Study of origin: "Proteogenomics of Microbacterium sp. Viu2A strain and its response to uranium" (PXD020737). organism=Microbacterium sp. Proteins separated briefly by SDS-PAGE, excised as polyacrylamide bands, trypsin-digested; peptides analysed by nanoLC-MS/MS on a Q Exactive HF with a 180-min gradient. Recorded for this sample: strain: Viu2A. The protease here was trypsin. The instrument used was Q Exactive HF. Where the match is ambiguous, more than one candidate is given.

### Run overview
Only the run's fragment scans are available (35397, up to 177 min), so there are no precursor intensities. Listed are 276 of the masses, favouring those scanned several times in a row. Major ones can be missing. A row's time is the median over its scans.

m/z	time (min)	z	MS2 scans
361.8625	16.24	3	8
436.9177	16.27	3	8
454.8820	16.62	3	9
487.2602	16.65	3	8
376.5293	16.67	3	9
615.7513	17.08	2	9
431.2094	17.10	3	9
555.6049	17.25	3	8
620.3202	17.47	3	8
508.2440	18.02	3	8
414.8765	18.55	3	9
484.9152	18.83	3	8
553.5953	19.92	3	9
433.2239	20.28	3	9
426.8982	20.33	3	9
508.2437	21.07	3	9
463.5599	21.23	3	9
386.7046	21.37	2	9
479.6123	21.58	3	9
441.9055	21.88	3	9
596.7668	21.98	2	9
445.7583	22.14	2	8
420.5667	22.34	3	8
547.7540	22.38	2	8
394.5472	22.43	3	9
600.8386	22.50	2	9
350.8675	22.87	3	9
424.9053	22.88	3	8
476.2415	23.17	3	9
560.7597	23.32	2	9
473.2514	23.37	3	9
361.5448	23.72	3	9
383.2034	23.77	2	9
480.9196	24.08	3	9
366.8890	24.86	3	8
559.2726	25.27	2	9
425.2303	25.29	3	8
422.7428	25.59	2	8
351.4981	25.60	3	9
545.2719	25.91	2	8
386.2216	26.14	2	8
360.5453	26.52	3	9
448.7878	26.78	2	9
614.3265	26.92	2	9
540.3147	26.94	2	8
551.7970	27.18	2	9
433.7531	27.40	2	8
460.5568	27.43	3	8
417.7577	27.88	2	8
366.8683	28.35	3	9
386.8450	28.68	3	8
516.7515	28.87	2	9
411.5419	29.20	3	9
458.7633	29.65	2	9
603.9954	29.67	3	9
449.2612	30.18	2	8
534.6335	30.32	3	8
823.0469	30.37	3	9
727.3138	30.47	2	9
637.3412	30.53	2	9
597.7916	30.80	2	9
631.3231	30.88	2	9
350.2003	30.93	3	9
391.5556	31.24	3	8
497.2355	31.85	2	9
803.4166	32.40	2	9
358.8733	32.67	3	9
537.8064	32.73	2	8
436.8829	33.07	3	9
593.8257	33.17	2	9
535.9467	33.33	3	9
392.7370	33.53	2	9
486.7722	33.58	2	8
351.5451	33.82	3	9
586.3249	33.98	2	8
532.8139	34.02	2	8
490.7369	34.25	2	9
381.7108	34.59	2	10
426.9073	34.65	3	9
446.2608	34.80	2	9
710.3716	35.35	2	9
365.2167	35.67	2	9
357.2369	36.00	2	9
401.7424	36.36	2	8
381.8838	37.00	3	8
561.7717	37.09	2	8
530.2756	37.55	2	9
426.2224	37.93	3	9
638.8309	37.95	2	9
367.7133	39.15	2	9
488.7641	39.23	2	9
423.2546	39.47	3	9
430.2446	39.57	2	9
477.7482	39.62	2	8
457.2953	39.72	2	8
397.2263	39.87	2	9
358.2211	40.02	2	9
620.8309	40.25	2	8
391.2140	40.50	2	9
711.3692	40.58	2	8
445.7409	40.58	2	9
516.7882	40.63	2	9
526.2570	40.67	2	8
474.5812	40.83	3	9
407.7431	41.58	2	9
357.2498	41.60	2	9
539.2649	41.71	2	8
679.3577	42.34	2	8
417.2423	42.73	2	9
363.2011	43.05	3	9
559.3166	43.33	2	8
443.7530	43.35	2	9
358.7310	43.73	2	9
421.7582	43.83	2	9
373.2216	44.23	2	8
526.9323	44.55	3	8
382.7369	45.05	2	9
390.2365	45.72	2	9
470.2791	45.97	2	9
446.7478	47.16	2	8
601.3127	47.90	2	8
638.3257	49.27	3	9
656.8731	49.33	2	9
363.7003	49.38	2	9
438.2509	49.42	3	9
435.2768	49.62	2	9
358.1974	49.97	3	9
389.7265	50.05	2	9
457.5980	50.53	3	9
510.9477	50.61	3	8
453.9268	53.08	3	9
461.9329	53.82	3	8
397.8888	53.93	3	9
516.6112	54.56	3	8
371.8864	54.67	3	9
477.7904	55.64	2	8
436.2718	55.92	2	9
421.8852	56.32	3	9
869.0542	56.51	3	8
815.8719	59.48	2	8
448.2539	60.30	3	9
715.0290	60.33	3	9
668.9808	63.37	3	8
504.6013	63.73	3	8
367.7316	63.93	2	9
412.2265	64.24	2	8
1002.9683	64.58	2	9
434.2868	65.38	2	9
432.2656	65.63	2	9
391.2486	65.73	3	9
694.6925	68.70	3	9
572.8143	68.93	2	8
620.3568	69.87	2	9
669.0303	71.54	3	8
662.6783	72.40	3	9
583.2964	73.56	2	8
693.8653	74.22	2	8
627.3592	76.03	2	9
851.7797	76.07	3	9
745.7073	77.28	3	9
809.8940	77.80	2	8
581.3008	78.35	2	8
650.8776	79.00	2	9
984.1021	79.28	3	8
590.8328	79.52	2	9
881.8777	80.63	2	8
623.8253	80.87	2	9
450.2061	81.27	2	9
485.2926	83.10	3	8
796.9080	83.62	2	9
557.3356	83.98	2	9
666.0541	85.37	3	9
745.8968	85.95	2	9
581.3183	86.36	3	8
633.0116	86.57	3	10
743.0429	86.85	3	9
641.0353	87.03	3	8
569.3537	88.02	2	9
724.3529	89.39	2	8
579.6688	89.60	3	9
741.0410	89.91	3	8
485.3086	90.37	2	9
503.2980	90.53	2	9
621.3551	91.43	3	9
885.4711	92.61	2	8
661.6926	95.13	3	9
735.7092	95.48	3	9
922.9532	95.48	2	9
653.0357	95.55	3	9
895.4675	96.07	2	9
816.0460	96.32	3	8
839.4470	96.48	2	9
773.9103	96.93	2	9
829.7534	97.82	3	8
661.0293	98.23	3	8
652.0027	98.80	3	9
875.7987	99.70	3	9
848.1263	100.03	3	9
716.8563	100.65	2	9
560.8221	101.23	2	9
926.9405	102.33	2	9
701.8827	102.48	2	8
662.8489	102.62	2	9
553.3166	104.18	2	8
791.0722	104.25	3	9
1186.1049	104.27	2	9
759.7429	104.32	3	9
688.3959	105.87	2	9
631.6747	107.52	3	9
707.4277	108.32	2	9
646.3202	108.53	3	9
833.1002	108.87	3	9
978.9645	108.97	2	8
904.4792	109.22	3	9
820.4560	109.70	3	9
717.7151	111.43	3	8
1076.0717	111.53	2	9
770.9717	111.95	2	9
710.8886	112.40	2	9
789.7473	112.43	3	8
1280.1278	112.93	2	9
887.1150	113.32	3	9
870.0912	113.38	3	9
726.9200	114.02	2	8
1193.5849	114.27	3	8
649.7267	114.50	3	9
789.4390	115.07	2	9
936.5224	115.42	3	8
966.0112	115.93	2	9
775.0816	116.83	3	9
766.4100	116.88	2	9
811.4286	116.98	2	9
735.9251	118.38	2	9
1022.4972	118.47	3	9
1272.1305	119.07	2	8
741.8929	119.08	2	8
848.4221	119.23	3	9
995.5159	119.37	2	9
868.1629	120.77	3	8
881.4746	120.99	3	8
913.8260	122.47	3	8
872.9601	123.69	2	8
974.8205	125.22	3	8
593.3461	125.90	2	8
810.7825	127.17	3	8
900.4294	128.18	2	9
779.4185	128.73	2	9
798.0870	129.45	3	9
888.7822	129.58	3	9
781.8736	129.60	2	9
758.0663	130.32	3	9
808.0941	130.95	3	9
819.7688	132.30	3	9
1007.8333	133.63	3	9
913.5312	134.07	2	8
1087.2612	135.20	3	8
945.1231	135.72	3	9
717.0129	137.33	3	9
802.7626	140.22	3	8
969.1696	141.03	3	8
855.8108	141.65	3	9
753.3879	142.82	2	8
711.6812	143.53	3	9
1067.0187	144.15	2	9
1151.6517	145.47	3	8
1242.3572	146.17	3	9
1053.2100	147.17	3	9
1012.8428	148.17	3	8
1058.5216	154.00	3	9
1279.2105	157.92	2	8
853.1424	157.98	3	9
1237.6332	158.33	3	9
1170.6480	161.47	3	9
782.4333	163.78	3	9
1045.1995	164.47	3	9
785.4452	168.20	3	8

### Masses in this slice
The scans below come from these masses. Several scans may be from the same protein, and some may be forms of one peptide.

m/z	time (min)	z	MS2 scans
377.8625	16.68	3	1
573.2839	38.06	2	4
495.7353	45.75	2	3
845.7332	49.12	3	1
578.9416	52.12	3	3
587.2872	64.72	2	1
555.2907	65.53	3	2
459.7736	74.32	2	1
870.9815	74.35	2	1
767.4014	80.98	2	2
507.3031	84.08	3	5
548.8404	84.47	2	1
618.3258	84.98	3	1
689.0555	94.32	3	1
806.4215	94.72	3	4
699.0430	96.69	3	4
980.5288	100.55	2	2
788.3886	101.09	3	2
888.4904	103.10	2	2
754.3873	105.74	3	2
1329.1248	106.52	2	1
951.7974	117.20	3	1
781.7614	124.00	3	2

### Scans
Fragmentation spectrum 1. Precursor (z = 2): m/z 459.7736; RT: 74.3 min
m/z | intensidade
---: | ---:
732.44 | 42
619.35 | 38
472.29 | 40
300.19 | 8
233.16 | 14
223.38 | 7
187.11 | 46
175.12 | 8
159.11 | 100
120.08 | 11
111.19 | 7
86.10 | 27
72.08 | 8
Peak assignments:
- y1, 175.12
- y4, 472.29
- y5, 619.35
- y6, 732.44
- b2, 187.11
- b3, 300.19
- a2, 159.11
- imm(V), 72.08
- imm(L/I), 86.10
- imm(F), 120.08
Putative IDs:
1. SVLFSPLR (near certain, 99%)
Source protein: Oxidoreductase (MLI01_14720, A0A4Y4B8P7, Microbacterium maritypicum)

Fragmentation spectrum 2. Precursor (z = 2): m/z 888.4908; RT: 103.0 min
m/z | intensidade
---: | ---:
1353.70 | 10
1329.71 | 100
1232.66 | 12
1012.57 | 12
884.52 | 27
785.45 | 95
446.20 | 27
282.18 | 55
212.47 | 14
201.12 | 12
Peak assignments:
- y7, 785.45
- y8, 884.52
- y9, 1012.57
- y11, 1232.66
- y12, 1329.71
- b2, 201.12
- b3-H2O, 282.18
- int. PGYQ, 446.20
Putative IDs:
1. ISVFPGYQVPLAETVR (very likely, 90%)
Source protein: Oxidoreductase (MLI01_14720, A0A4Y4B8P7, Microbacterium maritypicum)

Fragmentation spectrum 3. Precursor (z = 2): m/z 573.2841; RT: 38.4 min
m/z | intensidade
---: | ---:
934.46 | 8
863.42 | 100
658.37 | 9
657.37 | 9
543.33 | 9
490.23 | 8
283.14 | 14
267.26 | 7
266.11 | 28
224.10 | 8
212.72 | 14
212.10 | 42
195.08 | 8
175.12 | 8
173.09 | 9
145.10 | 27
Peak assignments:
- y1, 175.12
- y4, 490.23
- y7, 863.42
- y8, 934.46
- b2, 212.10
- b3, 283.14
- b2-NH3, 195.08
- b3-NH3, 266.11
Putative IDs:
1. NPAPYIGEER (very likely, 90%)
Source protein: Hypothetical MoxR-like ATPase (MLI01_00740, A0A4Y4B2X2, Microbacterium maritypicum)

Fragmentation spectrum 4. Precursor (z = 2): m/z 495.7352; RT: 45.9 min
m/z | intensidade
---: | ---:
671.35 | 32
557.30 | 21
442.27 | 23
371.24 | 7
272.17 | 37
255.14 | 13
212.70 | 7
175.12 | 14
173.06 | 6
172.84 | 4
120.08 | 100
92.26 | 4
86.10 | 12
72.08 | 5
Peak assignments:
- y1, 175.12
- y2, 272.17
- y3, 371.24
- y4, 442.27
- y5, 557.30
- y6, 671.35
- b2, 173.06
- y2-NH3, 255.14
- imm(V), 72.08
- imm(F), 120.08
Putative IDs:
1. DGFNDAVPR (near certain, 99%)
Source protein: ATP-dependent zinc metalloprotease FtsH (ftsH, A0AAD3ZYA3, Microbacterium maritypicum)

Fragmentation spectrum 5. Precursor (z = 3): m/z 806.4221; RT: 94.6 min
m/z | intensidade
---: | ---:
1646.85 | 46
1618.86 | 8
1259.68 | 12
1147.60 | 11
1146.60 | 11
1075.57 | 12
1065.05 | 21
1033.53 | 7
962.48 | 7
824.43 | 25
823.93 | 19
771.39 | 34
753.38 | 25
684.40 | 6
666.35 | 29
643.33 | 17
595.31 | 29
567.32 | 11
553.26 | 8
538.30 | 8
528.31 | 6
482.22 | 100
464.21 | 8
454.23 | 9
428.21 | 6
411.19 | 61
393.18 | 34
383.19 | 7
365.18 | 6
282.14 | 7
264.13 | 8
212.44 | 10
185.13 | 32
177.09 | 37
Peak assignments:
- y2, 177.09
- y8, 771.39
- b4, 528.31
- b5, 643.33
- b8, 962.48
- b9, 1075.57
- b9(2+), 538.30
- b10, 1146.60
- b11, 1259.68
- b15, 1646.85
- b15(2+), 823.93
- y8-H2O, 753.38
- b22-H2O(2+), 1147.60
- a15, 1618.86
- int. PPS-H2O, 264.13
- int. PPS, 282.14
- int. PPSE, 411.19
- int. PPSEA, 482.22
- int. PPSEAL, 595.31
- b15(2+) M+1, 824.43
Putative IDs:
1. RKGWDYGVIALSTQAPPSEALAS (very likely, 90%)
Source protein: Ribosome hibernation promoting factor (raiA, A0AAD3X458, Microbacterium maritypicum)

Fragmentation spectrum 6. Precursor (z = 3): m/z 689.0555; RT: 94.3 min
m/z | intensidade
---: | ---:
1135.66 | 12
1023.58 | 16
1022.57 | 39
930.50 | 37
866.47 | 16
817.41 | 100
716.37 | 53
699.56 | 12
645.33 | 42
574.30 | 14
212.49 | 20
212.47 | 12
Peak assignments:
- y5, 574.30
- y6, 645.33
- y7, 716.37
- y8, 817.41
- y9, 930.50
- b9, 866.47
- b11, 1022.57
- b12, 1135.66
Putative IDs:
1. QGGRIPVSAVGLITAAAQAER (very likely, 90%)
Source protein: Oxidoreductase (MLI01_14720, A0A4Y4B8P7, Microbacterium maritypicum)

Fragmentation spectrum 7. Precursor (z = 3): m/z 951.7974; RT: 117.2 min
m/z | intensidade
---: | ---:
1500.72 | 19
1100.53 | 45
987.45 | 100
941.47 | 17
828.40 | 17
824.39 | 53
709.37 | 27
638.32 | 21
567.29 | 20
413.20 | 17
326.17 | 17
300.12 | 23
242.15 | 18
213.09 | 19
Peak assignments:
- y5, 567.29
- y6, 638.32
- y7, 709.37
- y8, 824.39
- y9, 987.45
- y10, 1100.53
- y14, 1500.72
- b2, 242.15
- b7, 828.40
- b8, 941.47
- int. PD, 213.09
- int. PSD, 300.12
- int. PDL, 326.17
- int. LPSD, 413.20
Putative IDs:
1. IQC(cam)TPDLLPSDITGNQIYDAATGSFR (very likely, 90%)
Source protein: Hypothetical MoxR-like ATPase (MLI01_00740, A0A4Y4B2X2, Microbacterium maritypicum)

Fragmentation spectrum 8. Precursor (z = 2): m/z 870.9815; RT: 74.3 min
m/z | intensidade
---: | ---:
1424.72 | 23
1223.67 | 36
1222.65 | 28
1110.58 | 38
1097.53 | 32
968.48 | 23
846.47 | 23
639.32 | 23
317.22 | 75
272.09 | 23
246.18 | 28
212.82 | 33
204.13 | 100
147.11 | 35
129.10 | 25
Peak assignments:
- y1, 147.11
- y2, 204.13
- y3, 317.22
- b6, 639.32
- b9, 968.48
- b10, 1097.53
- y1-H2O, 129.10
Putative IDs:
1. NGRVPDETVELTLIGK (very likely, 90%)
Source protein: Ribosome hibernation promoting factor (raiA, A0AAD3X458, Microbacterium maritypicum)

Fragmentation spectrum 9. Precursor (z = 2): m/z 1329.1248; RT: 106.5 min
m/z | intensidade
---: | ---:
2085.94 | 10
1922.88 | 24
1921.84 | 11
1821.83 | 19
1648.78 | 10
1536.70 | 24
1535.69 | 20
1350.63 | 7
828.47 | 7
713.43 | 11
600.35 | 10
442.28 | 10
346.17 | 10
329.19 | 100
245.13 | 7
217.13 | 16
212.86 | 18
Peak assignments:
- y3, 329.19
- y4, 442.28
- y6, 600.35
- y7, 713.43
- y8, 828.47
- y12, 1350.63
- y14, 1535.69
- y15, 1648.78
- y18, 1921.84
- int. PF-CO, 217.13
- int. PF, 245.13
- int. PFT, 346.17
- y14 M+1, 1536.70
Putative IDs:
1. GAVPFTYTGDLGQYDEDDIASIPGR (very likely, 90%)
Source protein: Argininosuccinate synthase (argG, A0ACD4B6H0, Microbacterium maritypicum)

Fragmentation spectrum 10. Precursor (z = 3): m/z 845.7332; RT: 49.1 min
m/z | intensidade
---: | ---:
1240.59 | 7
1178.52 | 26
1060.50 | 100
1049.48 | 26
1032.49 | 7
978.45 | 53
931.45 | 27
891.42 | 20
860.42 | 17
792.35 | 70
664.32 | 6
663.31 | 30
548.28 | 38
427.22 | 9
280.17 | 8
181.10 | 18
Peak assignments:
- y5, 548.28
- y6, 663.31
- y7, 792.35
- y8, 891.42
- y9, 978.45
- y10, 1049.48
- y11, 1178.52
- b8, 860.42
- b9, 931.45
- b10, 1060.50
- b12-H2O, 1240.59
- int. EPTV, 427.22
Putative IDs:
1. STGERDTIAEPTVEASVEN(deam)GTTNR (very likely, 90%)
Source protein: Xaa-Pro aminopeptidase (F6W70_05575, A0AAD3ZZT5, Microbacterium maritypicum)

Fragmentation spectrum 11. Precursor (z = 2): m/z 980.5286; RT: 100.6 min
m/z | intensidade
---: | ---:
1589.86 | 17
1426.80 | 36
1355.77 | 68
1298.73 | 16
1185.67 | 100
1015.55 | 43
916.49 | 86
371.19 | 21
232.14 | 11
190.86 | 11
Peak assignments:
- y2, 232.14
- y10, 916.49
- y11, 1015.55
- y13, 1185.67
- y14, 1298.73
- y15, 1355.77
- y16, 1426.80
- y17, 1589.86
- b3, 371.19
Putative IDs:
1. LEQYAGLGLVGGATGELVGR (very likely, 90%)
Source protein: Argininosuccinate synthase (argG, A0ACD4B6H0, Microbacterium maritypicum)

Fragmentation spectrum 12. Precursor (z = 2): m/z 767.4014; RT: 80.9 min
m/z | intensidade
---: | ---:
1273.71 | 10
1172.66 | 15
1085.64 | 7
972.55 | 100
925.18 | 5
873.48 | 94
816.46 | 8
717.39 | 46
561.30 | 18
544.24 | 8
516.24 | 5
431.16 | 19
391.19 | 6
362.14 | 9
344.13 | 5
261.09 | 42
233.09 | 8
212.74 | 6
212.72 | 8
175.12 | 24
Peak assignments:
- y1, 175.12
- y3, 391.19
- y5, 561.30
- y7, 717.39
- y8, 816.46
- y9, 873.48
- y10, 972.55
- y11, 1085.64
- y12, 1172.66
- y13, 1273.71
- b2, 261.09
- b3, 362.14
- b3-H2O, 344.13
- b4-H2O, 431.16
- b5-H2O, 544.24
- a2, 233.09
Putative IDs:
1. METSIVGVGVGITDR (near certain, 99%)
Source protein: Ribosome hibernation promoting factor (raiA, A0AAD3X458, Microbacterium maritypicum)

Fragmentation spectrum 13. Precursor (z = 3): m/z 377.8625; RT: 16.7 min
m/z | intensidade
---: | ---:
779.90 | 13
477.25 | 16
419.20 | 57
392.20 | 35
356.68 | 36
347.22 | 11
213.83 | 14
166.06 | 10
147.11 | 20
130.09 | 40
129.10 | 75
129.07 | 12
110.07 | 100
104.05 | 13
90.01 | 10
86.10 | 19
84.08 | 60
Peak assignments:
- y1, 147.11
- y5, 477.25
- b3, 419.20
- b6(2+), 356.68
- b7(2+), 392.20
- y1-H2O, 129.10
- y1-NH3, 130.09
- int. GA, 129.07
- imm(K-NH3), 84.08
- imm(M), 104.05
- imm(H), 110.07
Putative IDs:
1. FRDVHGAAMK (near certain, 99%)
Source protein: Xaa-Pro aminopeptidase (F6W70_05575, A0AAD3ZZT5, Microbacterium maritypicum)

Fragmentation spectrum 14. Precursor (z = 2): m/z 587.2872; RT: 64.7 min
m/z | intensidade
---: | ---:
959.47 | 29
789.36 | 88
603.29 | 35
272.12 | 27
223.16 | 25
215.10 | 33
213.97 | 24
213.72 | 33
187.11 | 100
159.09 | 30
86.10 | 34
Peak assignments:
- y5, 603.29
- y6, 789.36
- y8, 959.47
- b2, 215.10
- b3, 272.12
- a2, 187.11
- imm(L/I), 86.10
- imm(W), 159.09
Putative IDs:
1. DVGLWNDAQR (very likely, 90%)
Source protein: Oxidoreductase (MLI01_14720, A0A4Y4B8P7, Microbacterium maritypicum)

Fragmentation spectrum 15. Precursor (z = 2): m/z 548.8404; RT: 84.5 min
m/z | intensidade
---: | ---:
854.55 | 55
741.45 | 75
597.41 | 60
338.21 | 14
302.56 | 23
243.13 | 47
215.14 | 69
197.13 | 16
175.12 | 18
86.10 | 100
Peak assignments:
- y1, 175.12
- y5, 597.41
- y8, 854.55
- b2, 243.13
- b3-H2O, 338.21
- a2, 215.14
- int. PV, 197.13
- imm(L/I), 86.10
Putative IDs:
1. ELLGSPVLLR (very likely, 90%)
Source protein: DNA topoisomerase (ATP-hydrolyzing) (F6W70_08890, A0AAD3ZZX7, Microbacterium maritypicum)

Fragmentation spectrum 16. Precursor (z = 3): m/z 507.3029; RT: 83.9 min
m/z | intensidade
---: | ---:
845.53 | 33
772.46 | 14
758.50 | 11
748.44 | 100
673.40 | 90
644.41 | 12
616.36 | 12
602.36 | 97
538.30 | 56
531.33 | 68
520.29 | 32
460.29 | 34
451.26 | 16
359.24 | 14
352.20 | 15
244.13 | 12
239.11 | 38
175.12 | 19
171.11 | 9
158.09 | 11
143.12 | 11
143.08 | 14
Peak assignments:
- y1, 175.12
- y3, 359.24
- y4, 460.29
- y5, 531.33
- y6, 602.36
- y7, 673.40
- y8, 772.46
- b2, 239.11
- b3, 352.20
- b4, 451.26
- b5, 538.30
- b7, 748.44
- y1-NH3, 158.09
- b5-H2O, 520.29
- int. AA, 143.08
- int. VA-CO, 143.12
- int. VA, 171.11
- int. AAT, 244.13
Putative IDs:
1. THLVSPLVAAATAIR (near certain, 99%)
Source protein: 3-isopropylmalate dehydratase large subunit (leuC, A0ACD4B1P6, Microbacterium maritypicum)

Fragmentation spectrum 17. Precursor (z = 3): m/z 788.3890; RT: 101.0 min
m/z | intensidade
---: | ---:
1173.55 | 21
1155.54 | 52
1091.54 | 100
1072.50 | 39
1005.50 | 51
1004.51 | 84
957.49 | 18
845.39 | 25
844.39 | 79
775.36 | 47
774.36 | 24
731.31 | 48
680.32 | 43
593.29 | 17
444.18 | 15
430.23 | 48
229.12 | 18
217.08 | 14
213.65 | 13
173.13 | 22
Peak assignments:
- y4, 430.23
- y5, 593.29
- y6, 680.32
- y9, 1004.51
- y10, 1091.54
- b4, 444.18
- b6, 731.31
- b7, 844.39
- b8, 957.49
- b9, 1072.50
- b10, 1173.55
- b10-H2O, 1155.54
- int. DT, 217.08
- int. LD, 229.12
Putative IDs:
1. RGDDWTILDTVSPNLSYGPEK (near certain, 99%)
Source protein: Argininosuccinate synthase (argG, A0ACD4B6H0, Microbacterium maritypicum)

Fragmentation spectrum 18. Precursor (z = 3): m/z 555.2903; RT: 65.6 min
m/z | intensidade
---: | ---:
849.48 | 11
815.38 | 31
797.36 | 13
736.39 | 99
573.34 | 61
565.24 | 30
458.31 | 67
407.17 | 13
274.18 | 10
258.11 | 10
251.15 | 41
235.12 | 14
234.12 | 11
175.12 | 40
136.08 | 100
Peak assignments:
- y1, 175.12
- y2, 274.18
- y4, 458.31
- y5, 573.34
- y6, 736.39
- y7, 849.48
- b2, 251.15
- b8, 815.38
- b8-H2O, 797.36
- int. HP, 235.12
- int. PHGD, 407.17
- int. PHGDSA, 565.24
- imm(Y), 136.08
Putative IDs:
1. LHPHGDSAIYDALVR (near certain, 99%)
Source protein: DNA topoisomerase (ATP-hydrolyzing) (F6W70_08890, A0AAD3ZZX7, Microbacterium maritypicum)

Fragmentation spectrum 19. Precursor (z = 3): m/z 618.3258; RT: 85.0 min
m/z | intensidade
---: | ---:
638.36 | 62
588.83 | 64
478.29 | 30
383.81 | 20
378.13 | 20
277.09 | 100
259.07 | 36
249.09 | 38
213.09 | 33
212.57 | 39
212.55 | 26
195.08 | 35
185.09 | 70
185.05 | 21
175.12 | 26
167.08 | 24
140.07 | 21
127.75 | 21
Peak assignments:
- y1, 175.12
- y3, 478.29
- y11(2+), 588.83
- y12(2+), 638.36
- b2, 277.09
- b3, 378.13
- b2-CH4SO, 213.09
- b2-H2O, 259.07
- a2, 249.09
Putative IDs:
1. M(ox)ETSIVGVGVGITDRFR (very likely, 90%)
Source protein: Ribosome hibernation promoting factor (raiA, A0AAD3X458, Microbacterium maritypicum)

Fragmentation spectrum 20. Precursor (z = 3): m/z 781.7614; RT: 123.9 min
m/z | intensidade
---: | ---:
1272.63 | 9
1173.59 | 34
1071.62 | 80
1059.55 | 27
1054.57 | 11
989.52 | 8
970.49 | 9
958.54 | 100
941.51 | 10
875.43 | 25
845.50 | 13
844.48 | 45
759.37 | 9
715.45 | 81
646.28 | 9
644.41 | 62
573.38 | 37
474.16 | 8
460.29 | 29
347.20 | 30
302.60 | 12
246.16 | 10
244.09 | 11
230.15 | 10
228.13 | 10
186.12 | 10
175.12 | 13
Peak assignments:
- y1, 175.12
- y2, 246.16
- y3, 347.20
- y4, 460.29
- y5, 573.38
- y6, 644.41
- y7, 715.45
- y8, 844.48
- y9, 958.54
- y10, 1071.62
- b2, 230.15
- b9, 875.43
- b11, 1059.55
- b12, 1173.59
- y9-NH3, 941.51
- b10-H2O, 970.49
- int. LN, 228.13
- int. NE, 244.09
Putative IDs:
1. KTPGFTGADLANVLNEAALLTAR (near certain, 99%)
Source protein: ATP-dependent zinc metalloprotease FtsH (ftsH, A0AAD3ZYA3, Microbacterium maritypicum)

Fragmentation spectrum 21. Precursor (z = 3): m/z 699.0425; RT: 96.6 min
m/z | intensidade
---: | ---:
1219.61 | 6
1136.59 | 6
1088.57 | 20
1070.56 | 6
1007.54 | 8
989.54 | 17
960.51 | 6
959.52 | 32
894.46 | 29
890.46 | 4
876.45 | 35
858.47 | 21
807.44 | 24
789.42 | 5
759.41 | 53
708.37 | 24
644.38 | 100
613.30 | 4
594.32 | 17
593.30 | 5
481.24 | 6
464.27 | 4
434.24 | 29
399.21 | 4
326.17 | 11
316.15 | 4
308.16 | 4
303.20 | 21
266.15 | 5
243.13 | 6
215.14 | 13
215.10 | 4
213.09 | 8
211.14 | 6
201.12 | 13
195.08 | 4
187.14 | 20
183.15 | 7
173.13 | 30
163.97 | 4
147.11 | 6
Peak assignments:
- y1, 147.11
- y3, 303.20
- y4, 434.24
- y6, 644.38
- y7, 759.41
- y8, 858.47
- y9, 959.52
- y10, 1088.57
- b2, 215.14
- b4, 481.24
- b5, 594.32
- b6, 708.37
- b7, 807.44
- b8, 894.46
- b9, 1007.54
- b10, 1136.59
- y10-H2O, 1070.56
- b3-H2O, 326.17
- b7-H2O, 789.42
- b8-H2O, 876.45
- b9-H2O, 989.54
- b11-H2O, 1219.61
- a2, 187.14
- int. SL-CO, 173.13
- int. PI-CO, 183.15
- int. SL, 201.12
- int. PI, 211.14
- int. DP, 213.09
- int. VD, 215.10
- int. LE, 243.13
- int. TVD, 316.15
- int. PIMG, 399.21
Putative IDs:
1. TLEHLNVSLETVDPIMGVK (near certain, 99%)
Source protein: Argininosuccinate synthase (argG, A0ACD4B6H0, Microbacterium maritypicum)

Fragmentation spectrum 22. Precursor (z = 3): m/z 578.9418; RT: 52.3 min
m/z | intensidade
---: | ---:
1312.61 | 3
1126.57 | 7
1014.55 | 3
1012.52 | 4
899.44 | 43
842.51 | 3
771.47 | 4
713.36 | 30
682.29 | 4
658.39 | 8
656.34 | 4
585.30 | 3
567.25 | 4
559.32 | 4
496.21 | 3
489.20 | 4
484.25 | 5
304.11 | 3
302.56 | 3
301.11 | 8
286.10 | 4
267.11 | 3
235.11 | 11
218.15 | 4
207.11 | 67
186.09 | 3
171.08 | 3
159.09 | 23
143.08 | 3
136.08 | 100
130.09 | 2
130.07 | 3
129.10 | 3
Peak assignments:
- y2, 218.15
- y4, 484.25
- y5, 585.30
- y6, 656.34
- y7, 713.36
- y8, 899.44
- y9, 1012.52
- y10, 1126.57
- y12, 1312.61
- b2, 235.11
- y1-H2O, 129.10
- y1-NH3, 130.09
- a2, 207.11
- int. AN, 186.09
- int. HE, 267.11
- int. STD-H2O, 286.10
- int. DAN, 301.11
- int. STD, 304.11
- imm(Y), 136.08
- imm(W), 159.09
Putative IDs:
1. AYSTDANIWGATHEAK (near certain, 99%)
Source protein: Argininosuccinate synthase (argG, A0ACD4B6H0, Microbacterium maritypicum)
Probably mixed in: AAGDALVSTVPR, 2+, precursor 578.82. Ions: b2 143.08, y5 559.32, y6 658.39, y7 771.47, y8 842.51

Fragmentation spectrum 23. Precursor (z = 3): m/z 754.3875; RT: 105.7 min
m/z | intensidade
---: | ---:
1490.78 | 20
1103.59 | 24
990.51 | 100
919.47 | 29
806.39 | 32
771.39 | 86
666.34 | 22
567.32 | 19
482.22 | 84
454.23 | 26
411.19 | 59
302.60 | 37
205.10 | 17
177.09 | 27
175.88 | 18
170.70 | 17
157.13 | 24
Compared with scan 5, this peptide measures about 156.10 Da lighter. Shared peaks include that scan's y2 and y8. Shifted by that mass: that scan's b8 to 806.39 (b7 here), b9 to 919.47 (b8 here), b10 to 990.51 (b9 here), b11 to 1103.59 (b10 here), b15 to 1490.78 (b14 here).
Peak assignments:
- y2, 177.09
- y8, 771.39
- b7, 806.39
- b8, 919.47
- b9, 990.51
- b10, 1103.59
- b14, 1490.78
- int. PPSE, 411.19
- int. PPSEA, 482.22
Putative IDs:
1. KGWDYGVIALSTQAPPSEALAS (very likely, 90%)
Source protein: Ribosome hibernation promoting factor (raiA, A0AAD3X458, Microbacterium maritypicum)

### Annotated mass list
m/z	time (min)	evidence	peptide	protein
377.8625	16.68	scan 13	FRDVHGAAMK	Xaa-Pro aminopeptidase (A0AAD3ZZT5)
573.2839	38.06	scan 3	NPAPYIGEER	Hypothetical MoxR-like ATPase (A0A4Y4B2X2)
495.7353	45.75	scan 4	DGFNDAVPR	ftsH
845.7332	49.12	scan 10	STGERDTIAEPTVEASVEN(deam)GTTNR	Xaa-Pro aminopeptidase (A0AAD3ZZT5)
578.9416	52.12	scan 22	AYSTDANIWGATHEAK	argG
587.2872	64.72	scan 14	DVGLWNDAQR	Oxidoreductase (A0A4Y4B8P7)
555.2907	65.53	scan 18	LHPHGDSAIYDALVR	DNA topoisomerase (ATP-hydrolyzing) (A0AAD3ZZX7)
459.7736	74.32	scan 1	SVLFSPLR	Oxidoreductase (A0A4Y4B8P7)
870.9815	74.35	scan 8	NGRVPDETVELTLIGK	raiA
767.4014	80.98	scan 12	METSIVGVGVGITDR	raiA
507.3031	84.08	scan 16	THLVSPLVAAATAIR	leuC
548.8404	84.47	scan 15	ELLGSPVLLR	DNA topoisomerase (ATP-hydrolyzing) (A0AAD3ZZX7)
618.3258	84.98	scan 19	M(ox)ETSIVGVGVGITDRFR	raiA
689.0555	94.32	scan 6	QGGRIPVSAVGLITAAAQAER	Oxidoreductase (A0A4Y4B8P7)
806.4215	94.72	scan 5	RKGWDYGVIALSTQAPPSEALAS	raiA
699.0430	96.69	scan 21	TLEHLNVSLETVDPIMGVK	argG
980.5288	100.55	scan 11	LEQYAGLGLVGGATGELVGR	argG
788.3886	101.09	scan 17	RGDDWTILDTVSPNLSYGPEK	argG
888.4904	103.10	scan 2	ISVFPGYQVPLAETVR	Oxidoreductase (A0A4Y4B8P7)
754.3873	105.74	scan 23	KGWDYGVIALSTQAPPSEALAS	raiA
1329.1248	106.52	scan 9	GAVPFTYTGDLGQYDEDDIASIPGR	argG
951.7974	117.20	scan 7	IQC(cam)TPDLLPSDITGNQIYDAATGSFR	Hypothetical MoxR-like ATPase (A0A4Y4B2X2)
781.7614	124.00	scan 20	KTPGFTGADLANVLNEAALLTAR	ftsH

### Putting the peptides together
- Scans 1, 2, 6 and 14: 4 peptides of Oxidoreductase (MLI01_14720, A0A4Y4B8P7, Microbacterium maritypicum). These scans cover residues 2-9, 70-79 and 273-309 of its 355 residues.
- Scans 3 and 7: 2 peptides of Hypothetical MoxR-like ATPase (MLI01_00740, A0A4Y4B2X2, Microbacterium maritypicum). These scans cover residues 108-133 and 277-286 of its 362 residues.
- Scans 4 and 20: 2 peptides of ATP-dependent zinc metalloprotease FtsH (ftsH, A0AAD3ZYA3, Microbacterium maritypicum). These scans cover residues 100-108 and 364-386 of its 666 residues.
- Scans 5, 8, 12, 19 and 23: 5 peptides of Ribosome hibernation promoting factor (raiA, A0AAD3X458, Microbacterium maritypicum). These scans cover residues 1-17, 48-63 and 196-218 of its 218 residues.
- Scans 9, 11, 17, 21 and 22: 5 peptides of Argininosuccinate synthase (argG, A0ACD4B6H0, Microbacterium maritypicum). These scans cover residues 35-59, 190-224, 366-386 and 420-439 of its 481 residues.
- Scans 10 and 13: 2 peptides of Xaa-Pro aminopeptidase (F6W70_05575, A0AAD3ZZT5, Microbacterium maritypicum). These scans cover residues 2-25 and 338-347 of its 473 residues.
- Scans 15 and 18: 2 peptides of DNA topoisomerase (ATP-hydrolyzing) (F6W70_08890, A0AAD3ZZX7, Microbacterium maritypicum). These scans cover residues 83-97 and 461-470 of its 813 residues.